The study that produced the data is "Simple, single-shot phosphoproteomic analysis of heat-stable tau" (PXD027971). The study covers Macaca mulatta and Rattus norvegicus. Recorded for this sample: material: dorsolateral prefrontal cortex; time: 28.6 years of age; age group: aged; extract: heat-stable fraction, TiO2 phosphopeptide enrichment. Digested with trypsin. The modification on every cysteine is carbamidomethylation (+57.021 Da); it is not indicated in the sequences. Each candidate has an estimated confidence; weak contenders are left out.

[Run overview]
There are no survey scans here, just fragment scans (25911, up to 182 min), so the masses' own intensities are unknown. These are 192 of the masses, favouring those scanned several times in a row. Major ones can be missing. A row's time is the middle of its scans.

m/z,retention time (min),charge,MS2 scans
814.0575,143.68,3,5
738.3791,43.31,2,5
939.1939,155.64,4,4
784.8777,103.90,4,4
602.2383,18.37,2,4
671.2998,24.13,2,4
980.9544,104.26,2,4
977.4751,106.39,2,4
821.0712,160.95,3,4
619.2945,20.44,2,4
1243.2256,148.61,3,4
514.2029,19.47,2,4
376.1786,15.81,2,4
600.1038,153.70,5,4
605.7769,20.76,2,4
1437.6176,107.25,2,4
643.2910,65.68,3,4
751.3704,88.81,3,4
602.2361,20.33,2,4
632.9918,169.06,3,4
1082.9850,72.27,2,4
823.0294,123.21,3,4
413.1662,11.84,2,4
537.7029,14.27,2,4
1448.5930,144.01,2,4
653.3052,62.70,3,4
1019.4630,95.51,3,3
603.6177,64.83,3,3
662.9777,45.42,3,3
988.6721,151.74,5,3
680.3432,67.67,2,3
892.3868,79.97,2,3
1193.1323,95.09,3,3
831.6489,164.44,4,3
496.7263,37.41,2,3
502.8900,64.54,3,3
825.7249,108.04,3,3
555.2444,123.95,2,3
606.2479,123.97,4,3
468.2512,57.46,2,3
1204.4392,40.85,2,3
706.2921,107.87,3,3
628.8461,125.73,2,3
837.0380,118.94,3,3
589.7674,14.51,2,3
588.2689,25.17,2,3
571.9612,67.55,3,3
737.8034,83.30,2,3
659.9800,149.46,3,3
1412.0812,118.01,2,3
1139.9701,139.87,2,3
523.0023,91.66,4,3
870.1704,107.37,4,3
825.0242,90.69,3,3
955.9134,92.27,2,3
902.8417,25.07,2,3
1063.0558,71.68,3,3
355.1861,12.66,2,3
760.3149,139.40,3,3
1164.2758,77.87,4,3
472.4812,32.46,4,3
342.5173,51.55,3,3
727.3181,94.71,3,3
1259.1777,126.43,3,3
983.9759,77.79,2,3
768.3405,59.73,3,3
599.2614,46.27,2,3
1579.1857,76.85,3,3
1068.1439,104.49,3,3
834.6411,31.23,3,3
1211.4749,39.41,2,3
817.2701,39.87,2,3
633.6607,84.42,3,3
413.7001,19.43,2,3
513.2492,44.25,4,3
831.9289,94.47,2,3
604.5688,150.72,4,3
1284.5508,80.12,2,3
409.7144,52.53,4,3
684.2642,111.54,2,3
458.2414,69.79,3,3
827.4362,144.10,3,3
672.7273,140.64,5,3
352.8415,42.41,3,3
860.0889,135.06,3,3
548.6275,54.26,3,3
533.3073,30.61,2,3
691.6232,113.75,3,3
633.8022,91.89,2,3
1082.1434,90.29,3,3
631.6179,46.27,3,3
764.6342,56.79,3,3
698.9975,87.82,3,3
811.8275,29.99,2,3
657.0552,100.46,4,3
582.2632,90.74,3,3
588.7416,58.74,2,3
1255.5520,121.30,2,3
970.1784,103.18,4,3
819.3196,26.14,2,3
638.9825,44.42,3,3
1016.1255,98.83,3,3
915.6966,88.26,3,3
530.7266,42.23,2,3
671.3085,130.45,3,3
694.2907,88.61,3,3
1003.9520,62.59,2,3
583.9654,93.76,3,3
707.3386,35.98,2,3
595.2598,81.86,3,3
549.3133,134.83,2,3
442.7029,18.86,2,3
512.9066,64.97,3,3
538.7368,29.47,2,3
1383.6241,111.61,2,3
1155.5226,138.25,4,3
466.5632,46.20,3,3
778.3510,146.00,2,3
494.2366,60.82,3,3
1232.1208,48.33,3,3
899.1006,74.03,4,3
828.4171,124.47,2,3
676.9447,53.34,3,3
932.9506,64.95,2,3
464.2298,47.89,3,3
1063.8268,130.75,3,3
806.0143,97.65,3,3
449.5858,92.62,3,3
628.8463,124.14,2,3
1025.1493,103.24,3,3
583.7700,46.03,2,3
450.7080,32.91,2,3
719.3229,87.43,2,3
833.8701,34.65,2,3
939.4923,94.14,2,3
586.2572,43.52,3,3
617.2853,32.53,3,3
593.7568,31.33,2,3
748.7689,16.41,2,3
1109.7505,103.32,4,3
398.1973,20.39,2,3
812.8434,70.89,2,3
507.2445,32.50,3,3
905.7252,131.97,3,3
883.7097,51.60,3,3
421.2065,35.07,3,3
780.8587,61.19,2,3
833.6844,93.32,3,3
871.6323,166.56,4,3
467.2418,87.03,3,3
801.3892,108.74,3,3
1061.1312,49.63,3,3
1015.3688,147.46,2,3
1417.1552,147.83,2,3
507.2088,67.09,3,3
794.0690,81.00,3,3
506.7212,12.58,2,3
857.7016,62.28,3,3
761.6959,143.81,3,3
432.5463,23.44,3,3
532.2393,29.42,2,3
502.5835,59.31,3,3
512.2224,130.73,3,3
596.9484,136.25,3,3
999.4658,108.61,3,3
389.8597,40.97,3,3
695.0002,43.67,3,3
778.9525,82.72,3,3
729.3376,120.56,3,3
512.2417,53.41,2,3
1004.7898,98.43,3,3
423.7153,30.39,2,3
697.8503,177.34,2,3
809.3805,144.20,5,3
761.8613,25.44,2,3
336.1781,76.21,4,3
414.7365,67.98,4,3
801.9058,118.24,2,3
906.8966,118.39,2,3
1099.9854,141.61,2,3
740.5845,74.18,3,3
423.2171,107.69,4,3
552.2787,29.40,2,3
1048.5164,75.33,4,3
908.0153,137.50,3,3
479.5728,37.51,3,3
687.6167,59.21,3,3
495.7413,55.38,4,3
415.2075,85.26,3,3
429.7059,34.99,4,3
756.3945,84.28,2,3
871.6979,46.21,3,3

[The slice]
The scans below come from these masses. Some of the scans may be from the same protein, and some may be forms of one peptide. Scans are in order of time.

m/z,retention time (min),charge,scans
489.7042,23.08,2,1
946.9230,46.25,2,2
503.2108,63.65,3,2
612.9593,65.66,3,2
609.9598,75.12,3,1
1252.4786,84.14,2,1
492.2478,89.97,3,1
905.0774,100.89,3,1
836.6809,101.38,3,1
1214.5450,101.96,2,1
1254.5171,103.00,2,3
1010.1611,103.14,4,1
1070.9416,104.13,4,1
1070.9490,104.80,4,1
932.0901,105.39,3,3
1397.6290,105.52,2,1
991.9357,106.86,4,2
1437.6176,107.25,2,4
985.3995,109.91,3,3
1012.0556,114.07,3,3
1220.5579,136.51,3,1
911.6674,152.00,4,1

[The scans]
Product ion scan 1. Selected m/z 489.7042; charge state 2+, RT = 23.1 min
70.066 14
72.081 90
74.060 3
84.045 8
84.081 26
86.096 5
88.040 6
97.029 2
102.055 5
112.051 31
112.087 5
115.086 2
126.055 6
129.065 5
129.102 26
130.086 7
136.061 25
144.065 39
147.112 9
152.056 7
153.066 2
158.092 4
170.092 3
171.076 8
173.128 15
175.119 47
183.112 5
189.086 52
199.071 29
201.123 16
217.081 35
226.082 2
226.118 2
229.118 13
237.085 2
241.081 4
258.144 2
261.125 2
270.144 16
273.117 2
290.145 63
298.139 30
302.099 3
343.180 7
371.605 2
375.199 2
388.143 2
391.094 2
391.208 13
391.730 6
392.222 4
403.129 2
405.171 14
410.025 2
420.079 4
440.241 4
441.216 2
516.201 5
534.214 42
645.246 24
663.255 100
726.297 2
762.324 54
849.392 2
Peptide matches:
1. DTVEEDDR [99%]
Source protein: Bassoon presynaptic cytomatrix protein (BSN, F7G7A7)
Ions assigned: 72.08 imm. V, 74.06 imm. T, 84.05 imm. E-18, 88.04 a1, 102.06 imm. E, 112.09 imm. R-17, 158.09 y1-17, 173.13 internal TV-28, 175.12 y1, 183.11 internal TV-18, 189.09 a2, 199.07 b2-18, 201.12 internal TV, 217.08 b2, 229.12 internal VE, 273.12 y2-17, 290.15 y2, 298.14 b3-18, 388.14 y3-17, 405.17 y3, 516.20 y4-18, 534.21 y4, 645.25 y5-18, 663.26 y5, 762.32 y6

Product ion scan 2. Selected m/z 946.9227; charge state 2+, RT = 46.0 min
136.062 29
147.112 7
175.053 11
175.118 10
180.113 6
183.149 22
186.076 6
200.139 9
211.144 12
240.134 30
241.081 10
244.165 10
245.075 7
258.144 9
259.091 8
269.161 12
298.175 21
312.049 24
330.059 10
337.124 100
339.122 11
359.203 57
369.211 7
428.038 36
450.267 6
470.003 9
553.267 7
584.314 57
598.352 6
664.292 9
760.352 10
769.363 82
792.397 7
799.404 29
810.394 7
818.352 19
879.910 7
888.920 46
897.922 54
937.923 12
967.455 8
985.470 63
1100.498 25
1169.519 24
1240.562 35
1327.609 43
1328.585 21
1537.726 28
Peptide matches:
1. EKPLSAS[Phospho]DGEGGTPQPSR [90%]
2. EKPLS[Phospho]ASDGEGGTPQPSR [5%]
Source protein: Bassoon presynaptic cytomatrix protein (BSN, F7G7A7)
Ions assigned for the leading candidate: 175.12 y1, 183.15 internal PL-28, 211.14 internal PL, 240.13 b2-18, 258.14 b2, 298.18 internal PLS, 359.20 y3, 369.21 internal PLSA, 450.27 b4-18, 584.31 y5, 664.29 y14-98^2, 769.36 y16-98^2, 799.40 y8, 810.39 b8-98, 818.35 y16^2, 937.92 precursor-18^2, 967.46 y10-18, 985.47 y10, 1100.50 y11, 1169.52 y12-98, 1240.56 y13-98, 1537.73 y16-98

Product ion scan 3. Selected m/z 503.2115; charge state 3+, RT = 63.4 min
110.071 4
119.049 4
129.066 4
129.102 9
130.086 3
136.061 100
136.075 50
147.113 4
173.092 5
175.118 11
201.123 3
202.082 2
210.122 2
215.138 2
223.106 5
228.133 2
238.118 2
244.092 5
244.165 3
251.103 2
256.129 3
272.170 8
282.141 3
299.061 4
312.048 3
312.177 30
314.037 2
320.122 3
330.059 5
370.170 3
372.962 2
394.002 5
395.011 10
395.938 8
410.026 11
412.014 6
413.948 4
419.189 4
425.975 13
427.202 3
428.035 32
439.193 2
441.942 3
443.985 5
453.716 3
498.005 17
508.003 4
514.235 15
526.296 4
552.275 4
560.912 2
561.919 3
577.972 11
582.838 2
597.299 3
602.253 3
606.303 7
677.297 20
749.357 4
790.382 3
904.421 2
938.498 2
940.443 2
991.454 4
Peptide matches:
1. YSS[Phospho]VSNIYSDHR [90%]
2. YS[Phospho]SVSNIYSDHR [10%]
Source protein: Bassoon presynaptic cytomatrix protein (BSN, F7G7A7)
Ions assigned for the leading candidate: 110.07 imm. H, 136.08 imm. Y, 175.12 y1, 223.11 a2, 251.10 b2, 312.18 y2, 320.12 b3-98, 419.19 b4-98, 427.20 y3, 514.24 y4, 677.30 y5, 790.38 y6, 904.42 y7, 991.45 y8

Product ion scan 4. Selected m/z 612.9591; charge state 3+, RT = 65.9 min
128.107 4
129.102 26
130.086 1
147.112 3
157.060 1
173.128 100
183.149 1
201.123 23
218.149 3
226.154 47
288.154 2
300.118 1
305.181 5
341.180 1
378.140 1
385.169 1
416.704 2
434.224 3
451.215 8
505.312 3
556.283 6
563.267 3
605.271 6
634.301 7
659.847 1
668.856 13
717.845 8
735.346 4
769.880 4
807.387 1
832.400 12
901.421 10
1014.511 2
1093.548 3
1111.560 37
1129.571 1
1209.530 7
Peptide matches:
1. SLSDPKPLS[Phospho]PTAEESAK [99%]
Source protein: Bassoon presynaptic cytomatrix protein (BSN, F7G7A7)
Ions assigned: 129.10 y1-18, 130.09 y1-17, 147.11 y1, 173.13 a2, 201.12 b2, 218.15 y2, 226.15 internal PK, 288.15 b3, 300.12 internal SDP, 305.18 y3, 341.18 internal DPK, 378.14 internal PLS[Phospho], 385.17 b4-18, 416.70 y8^2, 434.22 y4, 451.22 y9-98^2, 556.28 y11-98^2, 563.27 y5, 605.27 y11^2, 634.30 y6, 668.86 y13-98^2, 717.85 y13^2, 735.35 y7, 769.88 y15-98^2, 832.40 y8, 901.42 y9-98, 1014.51 y10-98, 1111.56 y11-98, 1209.53 y11

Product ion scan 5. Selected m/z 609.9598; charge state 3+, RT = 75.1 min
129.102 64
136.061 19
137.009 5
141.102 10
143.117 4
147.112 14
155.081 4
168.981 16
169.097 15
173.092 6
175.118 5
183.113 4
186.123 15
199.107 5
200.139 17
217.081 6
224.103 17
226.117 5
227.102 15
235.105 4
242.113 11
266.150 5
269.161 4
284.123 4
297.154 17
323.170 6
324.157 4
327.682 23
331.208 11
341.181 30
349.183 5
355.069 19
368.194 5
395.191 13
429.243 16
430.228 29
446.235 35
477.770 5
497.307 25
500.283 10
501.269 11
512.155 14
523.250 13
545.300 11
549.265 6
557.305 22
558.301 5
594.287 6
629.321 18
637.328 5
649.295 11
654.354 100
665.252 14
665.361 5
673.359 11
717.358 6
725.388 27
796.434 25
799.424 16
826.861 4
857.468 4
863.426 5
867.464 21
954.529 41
Peptide matches:
1. ATS[Phospho]VPEPAQAAAPPEVGR [95%]
2. AT[Phospho]SVPEPAQAAAPPEVGR [5%]
Source protein: Bassoon presynaptic cytomatrix protein (BSN, F7G7A7)
Ions assigned for the leading candidate: 155.08 b2-18, 173.09 b2, 175.12 y1, 242.11 b3-98, 266.15 internal APP, 297.15 internal PAQ, 324.16 internal PEP, 327.68 y6^2, 331.21 y3, 341.18 b4-98, 368.19 internal PAQA, 395.19 internal PEPA, 523.25 internal PEPAQ, 557.31 y5, 594.29 internal PEPAQA, 637.33 y6-17, 654.35 y6, 665.25 b6, 725.39 y7, 796.43 y8, 863.43 b9-98, 867.46 y9

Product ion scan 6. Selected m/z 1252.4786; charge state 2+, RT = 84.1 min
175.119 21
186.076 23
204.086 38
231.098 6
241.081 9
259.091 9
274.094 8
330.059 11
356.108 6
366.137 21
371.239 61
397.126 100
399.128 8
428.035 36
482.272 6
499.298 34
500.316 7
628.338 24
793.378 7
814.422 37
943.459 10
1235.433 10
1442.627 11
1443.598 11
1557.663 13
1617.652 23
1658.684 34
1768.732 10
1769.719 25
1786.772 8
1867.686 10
Peptide matches:
1. SADCSVQTDDEDS[Phospho]AEWEQPVR [98%]
Source protein: Bassoon presynaptic cytomatrix protein (BSN, F7G7A7)
Ions assigned: 175.12 y1, 371.24 y3, 482.27 y4-17, 499.30 y4, 628.34 y5, 814.42 y6, 943.46 y7, 1442.63 y12-98, 1658.68 y14-98, 1867.69 y15-17

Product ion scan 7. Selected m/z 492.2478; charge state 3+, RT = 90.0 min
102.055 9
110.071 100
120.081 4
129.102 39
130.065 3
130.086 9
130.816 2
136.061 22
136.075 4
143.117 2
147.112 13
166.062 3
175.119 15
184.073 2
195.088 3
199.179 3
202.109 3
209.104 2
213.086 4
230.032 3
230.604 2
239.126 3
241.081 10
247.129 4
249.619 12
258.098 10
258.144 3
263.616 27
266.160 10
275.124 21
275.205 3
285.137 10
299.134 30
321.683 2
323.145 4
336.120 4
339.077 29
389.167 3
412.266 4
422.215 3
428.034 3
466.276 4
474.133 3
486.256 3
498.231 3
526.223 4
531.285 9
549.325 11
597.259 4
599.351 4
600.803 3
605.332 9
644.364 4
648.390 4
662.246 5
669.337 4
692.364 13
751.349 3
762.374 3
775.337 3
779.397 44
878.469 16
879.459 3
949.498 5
Peptide matches:
1. HHGGHAVSSSSQKR [99%]
Source protein: Bassoon presynaptic cytomatrix protein (BSN, F7G7A7)
Ions assigned: 110.07 imm. H, 175.12 y1, 195.09 b4^2, 209.10 internal HA, 247.13 a2, 258.14 internal AVS, 263.62 b5^2, 275.12 b2, 299.13 b6^2, 323.15 internal GGHA, 389.17 b4, 498.23 a5, 526.22 b5, 597.26 b6, 600.80 y12^2, 605.33 y5, 669.34 y13^2, 692.36 y6, 762.37 y7-17, 779.40 y7, 878.47 y8, 949.50 y9

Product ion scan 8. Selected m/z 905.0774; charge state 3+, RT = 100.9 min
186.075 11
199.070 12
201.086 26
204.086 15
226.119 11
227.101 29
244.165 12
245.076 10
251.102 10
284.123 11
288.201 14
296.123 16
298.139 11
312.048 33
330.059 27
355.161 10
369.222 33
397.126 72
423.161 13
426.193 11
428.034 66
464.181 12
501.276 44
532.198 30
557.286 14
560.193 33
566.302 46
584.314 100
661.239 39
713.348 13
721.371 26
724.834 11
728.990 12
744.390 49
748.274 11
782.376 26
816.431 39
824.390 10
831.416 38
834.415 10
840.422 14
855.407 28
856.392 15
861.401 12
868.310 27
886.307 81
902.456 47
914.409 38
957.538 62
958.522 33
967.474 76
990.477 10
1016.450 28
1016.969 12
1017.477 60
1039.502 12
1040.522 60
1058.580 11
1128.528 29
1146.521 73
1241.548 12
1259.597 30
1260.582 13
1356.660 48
Peptide matches:
1. ERSKT[Phospho]PPSNLS[Phospho]PIEDASPTEELR [80%]
2. ERS[Phospho]KTPPSNLS[Phospho]PIEDASPTEELR [10%]
Source protein: Bassoon presynaptic cytomatrix protein (BSN, F7G7A7)
Ions assigned for the leading candidate: 288.20 y2, 501.28 b4, 584.31 b5-98, 713.35 y13-98^2, 744.39 y6, 831.42 y7, 902.46 y8, 967.47 y18-98^2, 1016.45 y18^2, 1017.48 y9, 1128.53 y10-18, 1146.52 y10, 1259.60 y11, 1356.66 y12

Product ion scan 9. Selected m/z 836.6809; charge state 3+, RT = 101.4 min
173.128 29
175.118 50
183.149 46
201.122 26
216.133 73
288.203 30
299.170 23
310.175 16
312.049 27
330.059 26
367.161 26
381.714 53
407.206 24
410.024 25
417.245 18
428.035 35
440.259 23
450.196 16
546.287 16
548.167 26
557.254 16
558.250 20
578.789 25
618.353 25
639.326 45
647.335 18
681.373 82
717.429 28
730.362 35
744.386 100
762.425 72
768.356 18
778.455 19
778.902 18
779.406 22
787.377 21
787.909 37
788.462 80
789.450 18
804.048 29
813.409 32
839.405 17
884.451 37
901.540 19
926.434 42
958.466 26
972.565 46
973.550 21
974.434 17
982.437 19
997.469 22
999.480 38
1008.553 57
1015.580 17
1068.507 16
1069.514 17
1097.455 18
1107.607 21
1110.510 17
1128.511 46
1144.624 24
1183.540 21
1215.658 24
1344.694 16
Peptide matches:
1. SKT[Phospho]PPSNLS[Phospho]PIEDAS[Phospho]PTEELR [65%]
2. SKTPPS[Phospho]NLS[Phospho]PIEDAS[Phospho]PTEELR [20%]
3. SKT[Phospho]PPS[Phospho]NLSPIEDAS[Phospho]PTEELR [10%]
Source protein: Bassoon presynaptic cytomatrix protein (BSN, F7G7A7)
Ions assigned for the leading candidate: 175.12 y1, 216.13 b2, 288.20 y2, 299.17 b3-98, 407.21 y7-98^2, 417.25 y3, 546.29 y4, 647.34 y5, 744.39 y6, 813.41 y7-98, 884.45 y8-98, 974.43 b9-98, 999.48 y9-98, 1097.46 y9, 1128.51 y10-98

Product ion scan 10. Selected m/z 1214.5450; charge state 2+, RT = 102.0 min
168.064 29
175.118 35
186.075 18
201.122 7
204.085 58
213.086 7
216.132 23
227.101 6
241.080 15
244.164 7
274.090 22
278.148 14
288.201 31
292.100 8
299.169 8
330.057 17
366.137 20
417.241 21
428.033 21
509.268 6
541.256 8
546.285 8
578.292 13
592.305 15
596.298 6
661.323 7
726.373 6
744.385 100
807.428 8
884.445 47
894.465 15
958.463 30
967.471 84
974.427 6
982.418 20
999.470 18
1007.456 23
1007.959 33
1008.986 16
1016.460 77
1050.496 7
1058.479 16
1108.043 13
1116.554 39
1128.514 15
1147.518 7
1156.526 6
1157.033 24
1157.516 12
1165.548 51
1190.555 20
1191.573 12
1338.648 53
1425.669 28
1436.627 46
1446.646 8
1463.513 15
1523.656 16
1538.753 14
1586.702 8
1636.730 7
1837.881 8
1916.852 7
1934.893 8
Peptide matches:
1. SKT[Phospho]PPSNLSPIEDAS[Phospho]PTEELR [80%]
2. S[Phospho]KTPPSNLSPIEDAS[Phospho]PTEELR [5%]
Source protein: Bassoon presynaptic cytomatrix protein (BSN, F7G7A7)
Ions assigned for the leading candidate: 175.12 y1, 201.12 internal LS, 216.13 b2, 288.20 y2, 299.17 b3-98, 417.24 y3, 509.27 internal PPSNL, 546.29 y4, 596.30 internal PPSNLS, 726.37 y6-18, 744.39 y6, 807.43 b8-98, 884.45 y8-98, 894.47 b9-98, 967.47 y18-98^2, 974.43 b9-18, 982.42 y8, 999.47 y9-98, 1007.46 y18-18^2, 1007.96 y18-17^2, 1016.46 y18^2, 1128.51 y10-98, 1165.55 precursor-98^2, 1338.65 y12-98, 1425.67 y13-98, 1436.63 y12, 1446.65 b13, 1523.66 y13, 1538.75 y14-98, 1586.70 b15-98, 1636.73 y14, 1916.85 y17-18

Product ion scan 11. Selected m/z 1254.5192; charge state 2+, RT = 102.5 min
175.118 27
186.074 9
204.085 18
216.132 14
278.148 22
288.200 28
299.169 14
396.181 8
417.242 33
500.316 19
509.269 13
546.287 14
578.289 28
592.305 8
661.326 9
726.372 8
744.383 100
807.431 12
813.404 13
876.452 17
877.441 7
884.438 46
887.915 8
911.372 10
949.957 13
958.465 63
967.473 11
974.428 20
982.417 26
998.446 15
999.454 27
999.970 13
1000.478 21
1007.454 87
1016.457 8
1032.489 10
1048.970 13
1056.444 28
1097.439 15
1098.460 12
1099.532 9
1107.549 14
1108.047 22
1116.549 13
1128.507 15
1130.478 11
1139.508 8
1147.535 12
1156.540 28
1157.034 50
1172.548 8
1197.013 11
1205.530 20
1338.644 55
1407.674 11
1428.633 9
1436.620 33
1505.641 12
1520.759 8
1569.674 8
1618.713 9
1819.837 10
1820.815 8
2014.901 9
Peptide matches:
1. SKT[Phospho]PPSNLS[Phospho]PIEDAS[Phospho]PTEELR [95%]
Source protein: Bassoon presynaptic cytomatrix protein (BSN, F7G7A7)
Ions assigned: 175.12 y1, 216.13 b2, 288.20 y2, 299.17 b3-98, 417.24 y3, 509.27 internal PPSNL, 546.29 y4, 726.37 y6-18, 744.38 y6, 807.43 b8-98, 813.40 y7-98, 884.44 y8-98, 911.37 y7, 974.43 b9-98, 982.42 y8, 1007.45 y18-98^2, 1056.44 y18^2, 1097.44 y9, 1128.51 y10-98, 1205.53 precursor-98^2, 1338.64 y12-98, 1428.63 b13-98, 1436.62 y12, 1505.64 y13-98, 1618.71 y14-98

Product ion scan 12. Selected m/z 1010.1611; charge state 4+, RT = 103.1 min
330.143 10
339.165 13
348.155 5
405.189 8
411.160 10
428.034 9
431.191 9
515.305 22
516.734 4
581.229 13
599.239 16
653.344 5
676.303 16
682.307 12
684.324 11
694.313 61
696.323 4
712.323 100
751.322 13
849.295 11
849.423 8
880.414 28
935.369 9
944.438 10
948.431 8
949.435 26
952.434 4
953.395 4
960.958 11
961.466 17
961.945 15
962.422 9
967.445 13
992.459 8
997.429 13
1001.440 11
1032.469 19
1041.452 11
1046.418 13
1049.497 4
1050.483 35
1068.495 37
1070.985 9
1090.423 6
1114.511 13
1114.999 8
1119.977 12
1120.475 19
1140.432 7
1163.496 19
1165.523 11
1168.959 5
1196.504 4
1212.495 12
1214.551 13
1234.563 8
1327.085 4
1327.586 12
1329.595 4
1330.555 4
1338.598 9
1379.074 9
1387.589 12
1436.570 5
Peptide matches:
1. GEHSSTLPASTPSYTSGTSPTS[Phospho]LSSLEEDSDS[Phospho]S[Phospho]PSRR [20%]
2. GEHSSTLPASTPSYTSGTSPTSLS[Phospho]SLEEDSDS[Phospho]S[Phospho]PSRR [20%]
3. GEHSSTLPASTPSYTSGTSPTSLSS[Phospho]LEEDSDS[Phospho]S[Phospho]PSRR [15%]
4. GEHSSTLPASTPSYTSGTSPT[Phospho]SLSSLEEDSDS[Phospho]S[Phospho]PSRR [10%]
Source protein: Bassoon presynaptic cytomatrix protein (BSN, F7G7A7), if the peptide is right
Ions assigned for the leading candidate: 330.14 internal PSY-18, 348.16 internal PSY, 405.19 b8^2, 411.16 b4, 515.31 y4, 581.23 b6-18, 599.24 b6, 682.31 y5, 684.32 a7, 694.31 b7-18, 712.32 b7, 751.32 y6-98, 849.30 y6, 880.41 b9, 949.44 b10-18, 953.40 y8-98, 967.45 b10, 1046.42 y18-98^2, 1050.48 b11-18, 1068.50 b11, 1115.00 b23-98^2, 1168.96 y21-98^2, 1212.50 y22-98^2, 1234.56 b13-18, 1436.57 y26-98^2

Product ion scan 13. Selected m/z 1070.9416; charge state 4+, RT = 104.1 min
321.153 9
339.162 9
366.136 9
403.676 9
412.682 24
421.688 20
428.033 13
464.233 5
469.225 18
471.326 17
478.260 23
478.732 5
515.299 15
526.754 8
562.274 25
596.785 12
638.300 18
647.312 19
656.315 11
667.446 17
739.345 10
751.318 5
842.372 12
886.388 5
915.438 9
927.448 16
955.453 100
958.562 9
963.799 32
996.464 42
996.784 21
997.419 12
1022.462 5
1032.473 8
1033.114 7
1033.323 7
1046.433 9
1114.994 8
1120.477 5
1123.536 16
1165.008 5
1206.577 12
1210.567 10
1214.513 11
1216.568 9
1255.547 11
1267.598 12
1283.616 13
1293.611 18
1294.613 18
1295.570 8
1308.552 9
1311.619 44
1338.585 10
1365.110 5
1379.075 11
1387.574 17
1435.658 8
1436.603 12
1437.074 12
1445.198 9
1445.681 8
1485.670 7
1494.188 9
Peptide matches:
1. SRGEHSSTLPASTPS[Phospho]YTS[Phospho]GTSPTSLSSLEEDSDSS[Phospho]PSRR [10%]
2. SRGEHSSTLPASTPSYTS[Phospho]GTSPTSLSSLEEDSDS[Phospho]S[Phospho]PSRR [10%]
3. SRGEHSSTLPASTPSYTS[Phospho]GTS[Phospho]PTSLSSLEEDSDSS[Phospho]PSRR [5%]
Source protein: Bassoon presynaptic cytomatrix protein (BSN, F7G7A7), if the peptide is right
Ions assigned for the leading candidate: 412.68 b8-18^2, 421.69 b8^2, 469.23 b9-18^2, 515.30 y4, 526.75 b10^2, 562.27 b11^2, 596.79 b12-18^2, 647.31 b13-18^2, 656.32 b13^2, 739.35 b15-98^2, 751.32 y6-18, 842.37 b8, 955.45 b9, 1046.43 precursor-98^4, 1123.54 b11, 1210.57 b12, 1283.62 a13, 1293.61 b13-18, 1294.61 b13-17, 1311.62 b13

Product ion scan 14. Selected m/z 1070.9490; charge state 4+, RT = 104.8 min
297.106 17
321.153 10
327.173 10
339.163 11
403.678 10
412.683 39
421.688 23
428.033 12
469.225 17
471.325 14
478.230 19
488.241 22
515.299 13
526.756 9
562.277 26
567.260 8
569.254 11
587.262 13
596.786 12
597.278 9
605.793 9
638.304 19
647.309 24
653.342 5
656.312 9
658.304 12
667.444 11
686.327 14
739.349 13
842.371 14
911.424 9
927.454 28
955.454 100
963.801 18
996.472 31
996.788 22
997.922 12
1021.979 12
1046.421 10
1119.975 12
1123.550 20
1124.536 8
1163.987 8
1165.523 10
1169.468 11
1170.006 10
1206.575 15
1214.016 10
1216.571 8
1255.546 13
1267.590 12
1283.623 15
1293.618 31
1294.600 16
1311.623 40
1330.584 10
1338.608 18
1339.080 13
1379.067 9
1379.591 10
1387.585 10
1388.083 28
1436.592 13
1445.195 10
Peptide matches: unknown

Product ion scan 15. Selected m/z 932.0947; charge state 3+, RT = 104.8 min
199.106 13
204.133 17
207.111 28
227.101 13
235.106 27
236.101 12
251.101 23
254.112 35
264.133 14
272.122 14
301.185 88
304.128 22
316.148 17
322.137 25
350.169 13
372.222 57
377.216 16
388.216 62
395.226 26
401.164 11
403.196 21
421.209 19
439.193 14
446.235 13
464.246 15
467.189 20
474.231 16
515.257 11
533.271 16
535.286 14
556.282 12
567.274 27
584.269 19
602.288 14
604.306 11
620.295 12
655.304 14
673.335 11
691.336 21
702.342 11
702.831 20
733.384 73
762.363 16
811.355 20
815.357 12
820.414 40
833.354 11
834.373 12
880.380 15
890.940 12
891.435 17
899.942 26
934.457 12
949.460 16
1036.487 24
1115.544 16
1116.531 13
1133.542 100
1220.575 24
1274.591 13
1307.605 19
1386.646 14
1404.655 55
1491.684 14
Peptide matches:
1. AYSYVASSS[Phospho]PPLSPSSPSESPTFSPGK [65%]
2. AYSYVASS[Phospho]SPPLSPSSPSESPTFSPGK [10%]
3. AYSYVAS[Phospho]SSPPLSPSSPSESPTFSPGK [10%]
Source protein: Bassoon presynaptic cytomatrix protein (BSN, F7G7A7)
Ions assigned for the leading candidate: 199.11 internal PT, 204.13 y2, 207.11 a2, 235.11 b2, 251.10 internal YS, 254.11 internal SPS-18, 272.12 internal SPS, 301.19 y3, 304.13 b3-18, 322.14 b3, 350.17 internal SYV, 388.22 y4, 395.23 internal PPLS, 401.16 internal SPSE, 421.21 internal SYVA, 467.19 b4-18, 535.29 y5, 567.27 y11^2, 584.27 b5, 655.30 b6, 702.83 y14^2, 733.38 y7, 811.36 b8-18, 820.41 y8, 890.94 y18-18^2, 891.44 y18-17^2, 899.94 y18^2, 934.46 y19-98^2, 949.46 y9, 1036.49 y10, 1133.54 y11, 1220.58 y12, 1307.61 y13, 1386.65 y14-18, 1404.66 y14, 1491.68 y15

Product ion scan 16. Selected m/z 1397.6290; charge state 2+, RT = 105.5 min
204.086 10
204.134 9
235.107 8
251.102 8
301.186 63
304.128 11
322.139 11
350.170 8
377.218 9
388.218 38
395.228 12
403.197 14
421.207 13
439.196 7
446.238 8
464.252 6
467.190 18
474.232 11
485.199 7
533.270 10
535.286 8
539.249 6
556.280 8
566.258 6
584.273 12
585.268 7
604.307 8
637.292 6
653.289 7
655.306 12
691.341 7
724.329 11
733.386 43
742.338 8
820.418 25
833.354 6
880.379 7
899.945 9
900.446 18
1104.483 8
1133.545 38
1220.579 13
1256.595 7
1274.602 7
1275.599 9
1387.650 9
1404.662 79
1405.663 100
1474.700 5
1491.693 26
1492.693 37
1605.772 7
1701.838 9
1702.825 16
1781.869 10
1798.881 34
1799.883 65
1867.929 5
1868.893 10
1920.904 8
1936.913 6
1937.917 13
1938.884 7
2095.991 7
Peptide matches:
1. AYSYVASSS[Phospho]PPLSPSSPSESPTFSPGK [80%]
2. AYSYVASS[Phospho]SPPLSPSSPSESPTFSPGK [15%]
Source protein: Bassoon presynaptic cytomatrix protein (BSN, F7G7A7)
Ions assigned for the leading candidate: 204.13 y2, 235.11 b2, 251.10 internal YS, 301.19 y3, 304.13 b3-18, 322.14 b3, 350.17 internal SYV, 388.22 y4, 395.23 internal PPLS, 421.21 internal SYVA, 467.19 b4-18, 485.20 b4, 535.29 y5, 566.26 b5-18, 584.27 b5, 637.29 b6-18, 655.31 b6, 724.33 b7-18, 733.39 y7, 742.34 b7, 820.42 y8, 899.95 y18^2, 900.45 y18^2 iso1, 1133.55 y11, 1220.58 y12, 1404.66 y14, 1405.66 y14 iso1, 1491.69 y15, 1492.69 y15 iso1, 1701.84 y17, 1781.87 y18-17, 1798.88 y18, 1799.88 y18 iso1

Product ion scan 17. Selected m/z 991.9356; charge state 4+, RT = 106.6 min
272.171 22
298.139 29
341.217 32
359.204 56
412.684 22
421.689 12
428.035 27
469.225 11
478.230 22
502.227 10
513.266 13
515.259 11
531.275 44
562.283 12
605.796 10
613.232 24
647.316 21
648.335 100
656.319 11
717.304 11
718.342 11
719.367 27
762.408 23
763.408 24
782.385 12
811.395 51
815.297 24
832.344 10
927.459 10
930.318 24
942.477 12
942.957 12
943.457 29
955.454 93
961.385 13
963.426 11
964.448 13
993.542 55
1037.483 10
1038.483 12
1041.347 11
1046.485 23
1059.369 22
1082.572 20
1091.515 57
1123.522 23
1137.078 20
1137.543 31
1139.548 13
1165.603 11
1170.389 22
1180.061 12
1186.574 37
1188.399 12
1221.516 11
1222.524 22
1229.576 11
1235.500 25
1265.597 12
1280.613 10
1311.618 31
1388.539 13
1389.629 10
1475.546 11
Peptide matches:
1. SRGEHSSTLPASTPSYTSGTSPTSLSSLEEDSDSS[Phospho]PSR [65%]
2. SRGEHSSTLPASTPSYTSGTSPTSLSSLEEDSDS[Phospho]SPSR [20%]
Source protein: Bassoon presynaptic cytomatrix protein (BSN, F7G7A7)
Ions assigned for the leading candidate: 359.20 y3, 412.68 b8-18^2, 421.69 b8^2, 469.23 b9-18^2, 478.23 b9^2, 515.26 y5-98, 562.28 b11^2, 605.80 b12^2, 613.23 y5, 647.32 b13-18^2, 656.32 b13^2, 717.30 y7-98, 815.30 y7, 832.34 y8-98, 927.46 a9, 930.32 y8, 955.45 b9, 961.39 y9-98, 1037.48 b21-18^2, 1041.35 y9-18, 1046.49 b21^2, 1059.37 y9, 1170.39 y10-18, 1180.06 b24-18^2, 1188.40 y10, 1235.50 y23^2, 1280.61 b26-17^2, 1311.62 b13, 1388.54 y12, 1475.55 y13

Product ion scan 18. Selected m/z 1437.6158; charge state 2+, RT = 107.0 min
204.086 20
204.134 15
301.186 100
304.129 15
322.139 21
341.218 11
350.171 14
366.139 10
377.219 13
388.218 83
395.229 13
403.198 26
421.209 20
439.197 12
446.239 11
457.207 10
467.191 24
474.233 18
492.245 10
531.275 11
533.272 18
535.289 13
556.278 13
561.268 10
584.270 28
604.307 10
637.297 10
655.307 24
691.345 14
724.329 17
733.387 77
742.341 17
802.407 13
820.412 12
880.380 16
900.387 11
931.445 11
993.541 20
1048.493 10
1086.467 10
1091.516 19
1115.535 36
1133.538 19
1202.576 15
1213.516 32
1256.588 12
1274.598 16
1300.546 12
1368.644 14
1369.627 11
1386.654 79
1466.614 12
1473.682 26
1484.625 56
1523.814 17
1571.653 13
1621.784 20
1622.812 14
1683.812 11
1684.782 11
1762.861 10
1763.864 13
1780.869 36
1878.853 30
Peptide matches:
1. AYSYVASSS[Phospho]PPLSPSSPSES[Phospho]PTFSPGK [80%]
2. AYSYVASS[Phospho]SPPLSPSSPSES[Phospho]PTFSPGK [10%]
Source protein: Bassoon presynaptic cytomatrix protein (BSN, F7G7A7)
Ions assigned for the leading candidate: 204.13 y2, 301.19 y3, 304.13 b3-18, 322.14 b3, 350.17 internal SYV, 388.22 y4, 395.23 internal PPLS, 421.21 internal SYVA, 467.19 b4-18, 535.29 y5, 556.28 a5, 584.27 b5, 637.30 b6-18, 655.31 b6, 724.33 b7-18, 733.39 y7, 742.34 b7, 802.41 y8-98, 900.39 y8, 931.45 y9-98, 1115.54 y11-98, 1202.58 y12-98, 1213.52 y11, 1300.55 y12, 1386.65 y14-98, 1466.61 y14-18, 1473.68 y15-98, 1484.63 y14, 1571.65 y15, 1683.81 y17-98, 1780.87 y18-98, 1878.85 y18

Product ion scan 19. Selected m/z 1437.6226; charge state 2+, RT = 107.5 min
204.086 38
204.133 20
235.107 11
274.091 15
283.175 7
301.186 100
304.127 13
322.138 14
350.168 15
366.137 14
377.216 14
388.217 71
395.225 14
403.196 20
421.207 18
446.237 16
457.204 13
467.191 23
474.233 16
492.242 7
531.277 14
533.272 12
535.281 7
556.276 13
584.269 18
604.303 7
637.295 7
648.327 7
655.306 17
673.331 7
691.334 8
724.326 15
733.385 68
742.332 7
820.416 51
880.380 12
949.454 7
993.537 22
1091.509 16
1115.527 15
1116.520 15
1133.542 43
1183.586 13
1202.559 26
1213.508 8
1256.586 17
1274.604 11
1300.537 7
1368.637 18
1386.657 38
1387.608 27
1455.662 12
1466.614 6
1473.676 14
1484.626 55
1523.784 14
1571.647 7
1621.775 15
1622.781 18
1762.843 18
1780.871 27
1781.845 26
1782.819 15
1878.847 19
Peptide matches:
1. AYSYVASSS[Phospho]PPLSPSS[Phospho]PSESPTFSPGK [60%]
2. AYSYVASS[Phospho]SPPLSPSS[Phospho]PSESPTFSPGK [15%]
3. AYSYVASSS[Phospho]PPLSPSSPS[Phospho]ESPTFSPGK [5%]
Source protein: Bassoon presynaptic cytomatrix protein (BSN, F7G7A7)
Ions assigned for the leading candidate: 204.13 y2, 235.11 b2, 283.18 y3-18, 301.19 y3, 304.13 b3-18, 322.14 b3, 350.17 internal SYV, 388.22 y4, 395.23 internal PPLS, 421.21 internal SYVA, 467.19 b4-18, 535.28 y5, 556.28 a5, 584.27 b5, 637.30 b6-18, 655.31 b6, 724.33 b7-18, 733.39 y7, 742.33 b7, 820.42 y8, 949.45 y9, 1115.53 y11-18, 1116.52 y11-17, 1133.54 y11, 1202.56 y12-98, 1300.54 y12, 1386.66 y14-98, 1466.61 y14-18, 1473.68 y15-98, 1484.63 y14, 1571.65 y15, 1780.87 y18-98, 1878.85 y18

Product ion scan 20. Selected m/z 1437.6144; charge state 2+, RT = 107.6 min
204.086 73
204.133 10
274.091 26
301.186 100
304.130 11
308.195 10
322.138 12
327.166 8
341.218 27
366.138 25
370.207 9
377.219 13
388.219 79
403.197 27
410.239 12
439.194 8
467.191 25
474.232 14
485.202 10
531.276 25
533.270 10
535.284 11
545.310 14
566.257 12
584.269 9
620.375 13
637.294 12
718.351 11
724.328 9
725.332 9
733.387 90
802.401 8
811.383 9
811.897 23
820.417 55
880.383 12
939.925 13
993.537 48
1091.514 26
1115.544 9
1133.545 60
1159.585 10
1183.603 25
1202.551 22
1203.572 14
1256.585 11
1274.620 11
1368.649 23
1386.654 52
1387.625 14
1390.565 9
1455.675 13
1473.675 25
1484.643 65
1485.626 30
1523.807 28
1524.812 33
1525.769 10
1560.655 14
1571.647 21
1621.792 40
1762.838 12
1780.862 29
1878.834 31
Peptide matches:
1. AYSYVASSS[Phospho]PPLSPSS[Phospho]PSESPTFSPGK [55%]
2. AYSYVAS[Phospho]SSPPLSPSS[Phospho]PSESPTFSPGK [20%]
3. AYSYVASS[Phospho]SPPLSPSS[Phospho]PSESPTFSPGK [15%]
Source protein: Bassoon presynaptic cytomatrix protein (BSN, F7G7A7)
Ions assigned for the leading candidate: 204.13 y2, 301.19 y3, 304.13 b3-18, 308.20 internal PPL, 322.14 b3, 370.21 y4-18, 388.22 y4, 467.19 b4-18, 485.20 b4, 535.28 y5, 566.26 b5-18, 584.27 b5, 637.29 b6-18, 724.33 b7-18, 733.39 y7, 802.40 y8-18, 820.42 y8, 939.93 y18^2, 1115.54 y11-18, 1133.55 y11, 1202.55 y12-98, 1386.65 y14-98, 1473.68 y15-98, 1571.65 y15, 1780.86 y18-98, 1878.83 y18

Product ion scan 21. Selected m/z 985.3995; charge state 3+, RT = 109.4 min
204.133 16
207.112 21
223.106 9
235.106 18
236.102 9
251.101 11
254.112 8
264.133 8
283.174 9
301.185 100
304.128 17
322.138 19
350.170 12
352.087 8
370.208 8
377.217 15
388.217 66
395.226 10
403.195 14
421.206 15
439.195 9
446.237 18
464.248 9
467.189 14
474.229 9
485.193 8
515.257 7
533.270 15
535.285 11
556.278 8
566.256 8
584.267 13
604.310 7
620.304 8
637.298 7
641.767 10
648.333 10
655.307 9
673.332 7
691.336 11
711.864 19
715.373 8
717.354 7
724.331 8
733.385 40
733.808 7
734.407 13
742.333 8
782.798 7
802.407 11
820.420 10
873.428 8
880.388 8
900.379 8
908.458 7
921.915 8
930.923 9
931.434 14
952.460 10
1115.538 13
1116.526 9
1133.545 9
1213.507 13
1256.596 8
Peptide matches:
1. AYSYVASS[Phospho]SPPLSPS[Phospho]SPSES[Phospho]PTFSPGK [45%]
2. AYSYVASS[Phospho]SPPLSPSS[Phospho]PS[Phospho]ESPTFSPGK [35%]
3. AYSYVASSS[Phospho]PPLSPS[Phospho]SPS[Phospho]ESPTFSPGK [10%]
Source protein: Bassoon presynaptic cytomatrix protein (BSN, F7G7A7)
Ions assigned for the leading candidate: 204.13 y2, 207.11 a2, 223.11 internal YS-28, 235.11 b2, 251.10 internal YS, 283.17 y3-18, 301.19 y3, 304.13 b3-18, 322.14 b3, 350.17 internal SYV, 352.09 internal S[Phospho]SP, 370.21 y4-18, 388.22 y4, 395.23 internal SPPL, 421.21 internal SYVA, 467.19 b4-18, 535.29 y5, 566.26 b5-18, 584.27 b5, 637.30 b6-18, 641.77 y12-18^2, 655.31 b6, 715.37 y7-18, 724.33 b7-18, 733.39 y7, 733.81 y14-98^2, 742.33 b7, 782.80 y14^2, 802.41 y8-98, 900.38 y8, 930.92 y18-98^2, 1115.54 y11-98, 1213.51 y11

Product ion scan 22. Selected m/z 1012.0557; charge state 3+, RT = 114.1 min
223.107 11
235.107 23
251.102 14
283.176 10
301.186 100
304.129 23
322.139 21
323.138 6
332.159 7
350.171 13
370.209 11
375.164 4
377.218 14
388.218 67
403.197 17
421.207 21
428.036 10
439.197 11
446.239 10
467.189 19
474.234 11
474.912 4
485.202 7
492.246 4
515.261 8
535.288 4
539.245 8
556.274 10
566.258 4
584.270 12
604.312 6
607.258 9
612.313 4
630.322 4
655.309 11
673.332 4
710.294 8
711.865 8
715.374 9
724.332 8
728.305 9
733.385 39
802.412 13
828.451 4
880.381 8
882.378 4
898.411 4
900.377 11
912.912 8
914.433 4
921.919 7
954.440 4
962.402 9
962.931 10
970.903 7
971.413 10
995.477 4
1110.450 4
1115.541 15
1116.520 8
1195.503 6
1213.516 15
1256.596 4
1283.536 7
Peptide matches:
1. AYSYVASSS[Phospho]PPLS[Phospho]PSS[Phospho]PSES[Phospho]PTFSPGK [55%]
2. AYSYVASS[Phospho]SPPLS[Phospho]PSS[Phospho]PSES[Phospho]PTFSPGK [10%]
3. AYSYVASSS[Phospho]PPLS[Phospho]PS[Phospho]SPSES[Phospho]PTFSPGK [10%]
Source protein: Bassoon presynaptic cytomatrix protein (BSN, F7G7A7), if the peptide is right
Ions assigned for the leading candidate: 223.11 internal YS-28, 235.11 b2, 251.10 internal YS, 283.18 y3-18, 301.19 y3, 304.13 b3-18, 322.14 b3, 332.16 internal FSP, 350.17 internal SYV, 370.21 y4-18, 388.22 y4, 421.21 internal SYVA, 467.19 b4-18, 485.20 b4, 535.29 y5, 556.27 a5, 566.26 b5-18, 584.27 b5, 607.26 y11^2, 655.31 b6, 715.37 y7-18, 724.33 b7-18, 733.39 y7, 802.41 y8-98, 882.38 y8-18, 900.38 y8, 970.90 y18-98^2, 1115.54 y11-98, 1195.50 y11-18, 1213.52 y11

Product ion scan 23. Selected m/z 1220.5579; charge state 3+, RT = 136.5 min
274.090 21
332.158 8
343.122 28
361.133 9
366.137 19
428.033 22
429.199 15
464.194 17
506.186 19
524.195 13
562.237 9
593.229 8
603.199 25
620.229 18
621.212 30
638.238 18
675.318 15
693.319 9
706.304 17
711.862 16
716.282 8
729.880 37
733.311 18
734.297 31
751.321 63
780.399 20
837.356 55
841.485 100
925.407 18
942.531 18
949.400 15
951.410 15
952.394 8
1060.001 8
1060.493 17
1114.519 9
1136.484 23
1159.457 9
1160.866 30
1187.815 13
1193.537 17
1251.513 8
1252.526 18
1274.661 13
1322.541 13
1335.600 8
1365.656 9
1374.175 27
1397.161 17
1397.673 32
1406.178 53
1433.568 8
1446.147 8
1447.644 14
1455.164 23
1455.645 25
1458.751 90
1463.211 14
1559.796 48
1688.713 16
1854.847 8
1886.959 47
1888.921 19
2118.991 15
Peptide matches:
1. SGSEYNLPTFM[Oxidation]SLYS[Phospho]PTETPSGSSTTPSSGRPLK [85%]
Source protein: Bassoon presynaptic cytomatrix protein (BSN, F7G7A7)
Ions assigned: 343.12 b4-18, 361.13 b4, 429.20 internal PTET, 506.19 b5-18, 524.20 b5, 620.23 b6-18, 621.21 b6-17, 638.24 b6, 693.32 internal PTFM[Oxidation]SL, 729.88 y15^2, 733.31 b7-18, 734.30 b7-17, 751.32 b7, 780.40 y16^2, 841.49 y8, 942.53 y9, 1274.66 y13, 1406.18 y27-98^2, 1446.15 y27-18^2, 1455.16 y27^2, 1458.75 y15, 1559.80 y16

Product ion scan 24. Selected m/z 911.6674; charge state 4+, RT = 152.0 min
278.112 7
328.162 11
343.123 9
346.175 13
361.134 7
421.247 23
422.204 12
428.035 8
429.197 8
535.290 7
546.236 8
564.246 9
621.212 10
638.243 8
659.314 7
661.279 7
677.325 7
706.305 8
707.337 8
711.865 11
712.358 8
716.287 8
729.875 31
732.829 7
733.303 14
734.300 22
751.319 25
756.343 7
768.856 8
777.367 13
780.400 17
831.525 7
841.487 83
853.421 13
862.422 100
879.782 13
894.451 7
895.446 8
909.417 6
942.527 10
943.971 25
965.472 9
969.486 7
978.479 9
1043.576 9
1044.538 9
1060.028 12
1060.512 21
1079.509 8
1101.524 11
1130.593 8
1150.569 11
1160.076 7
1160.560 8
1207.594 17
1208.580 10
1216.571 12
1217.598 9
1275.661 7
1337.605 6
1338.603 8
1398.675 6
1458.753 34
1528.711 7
Relative to scan 23, the neutral mass is about 16.01 Da lighter. Shared peaks include scan 23's b4, b6, b7, y8, y9, y15, y15^2 and y16^2.
Peptide matches:
1. SGSEYNLPTFMSLYS[Phospho]PTETPSGSSTTPSSGRPLK [90%]
Source protein: Bassoon presynaptic cytomatrix protein (BSN, F7G7A7)
Ions assigned: 278.11 internal YN, 328.16 internal PTF-18, 343.12 b4-18, 346.18 internal PTF, 361.13 b4, 421.25 y8^2, 429.20 internal PTET, 564.25 internal PTFMS, 621.21 b6-17, 638.24 b6, 677.33 internal PTFMSL, 729.88 y15^2, 733.30 b7-18, 734.30 b7-17, 751.32 b7, 777.37 y22^3, 780.40 y16^2, 841.49 y8, 895.45 y18^2, 942.53 y9, 943.97 y19^2, 978.48 y20-98^2, 1043.58 y10, 1060.03 y21-98^2, 1130.59 y11, 1160.08 y23-98^2, 1458.75 y15

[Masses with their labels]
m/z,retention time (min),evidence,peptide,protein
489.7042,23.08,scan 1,DTVEEDDR,BSN
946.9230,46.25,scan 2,EKPLSAS[Phospho]DGEGGTPQPSR (site uncertain),BSN
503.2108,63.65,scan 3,YSS[Phospho]VSNIYSDHR (site uncertain),BSN
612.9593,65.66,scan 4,SLSDPKPLS[Phospho]PTAEESAK,BSN
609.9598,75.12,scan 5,ATS[Phospho]VPEPAQAAAPPEVGR (site uncertain),BSN
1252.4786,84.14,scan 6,SADCSVQTDDEDS[Phospho]AEWEQPVR,BSN
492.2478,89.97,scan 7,HHGGHAVSSSSQKR,BSN
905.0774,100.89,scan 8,ERSKT[Phospho]PPSNLS[Phospho]PIEDASPTEELR (site uncertain),BSN
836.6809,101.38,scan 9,SKT[Phospho]PPSNLS[Phospho]PIEDAS[Phospho]PTEELR (site uncertain),BSN
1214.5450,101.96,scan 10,SKT[Phospho]PPSNLSPIEDAS[Phospho]PTEELR (site uncertain),BSN
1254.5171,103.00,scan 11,SKT[Phospho]PPSNLS[Phospho]PIEDAS[Phospho]PTEELR,BSN
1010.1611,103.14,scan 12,GEHSSTLPASTPSYTSGTSPTS[Phospho]LSSLEEDSDS[Phospho]S[Phospho]PSRR (only a guess),"BSN, if the peptide is right"
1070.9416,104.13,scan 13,SRGEHSSTLPASTPS[Phospho]YTS[Phospho]GTSPTSLSSLEEDSDSS[Phospho]PSRR (only a guess),"BSN, if the peptide is right"
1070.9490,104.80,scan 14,unassigned,-
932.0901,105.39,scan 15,AYSYVASSS[Phospho]PPLSPSSPSESPTFSPGK (site uncertain),BSN
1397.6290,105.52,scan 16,AYSYVASSS[Phospho]PPLSPSSPSESPTFSPGK (site uncertain),BSN
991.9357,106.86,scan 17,SRGEHSSTLPASTPSYTSGTSPTSLSSLEEDSDSS[Phospho]PSR (site uncertain),BSN
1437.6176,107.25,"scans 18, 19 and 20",AYSYVASSS[Phospho]PPLSPSSPSES[Phospho]PTFSPGK (site uncertain),BSN
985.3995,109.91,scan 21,AYSYVASS[Phospho]SPPLSPS[Phospho]SPSES[Phospho]PTFSPGK (site uncertain),BSN
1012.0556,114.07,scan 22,AYSYVASSS[Phospho]PPLS[Phospho]PSS[Phospho]PSES[Phospho]PTFSPGK (uncertain),"BSN, if the peptide is right"
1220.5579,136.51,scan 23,SGSEYNLPTFM[Oxidation]SLYS[Phospho]PTETPSGSSTTPSSGRPLK,BSN
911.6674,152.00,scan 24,SGSEYNLPTFMSLYS[Phospho]PTETPSGSSTTPSSGRPLK,BSN

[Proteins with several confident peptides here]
- Scans 1, 2, 3, 4, 5, 6, 7, 8, 9, 10, 11, 15, 16, 17, 18, 19, 20, 21, 23 and 24: 12 peptides of Bassoon presynaptic cytomatrix protein (BSN, F7G7A7). These scans cover residues 63-80, 755-792, 868-890, 929-962, 1231-1275, 1843-1854, 2389-2409, 2631-2647, 3211-3218 and 3380-3393 of its 3722 residues. Scans 12, 13 and 22 may belong here too.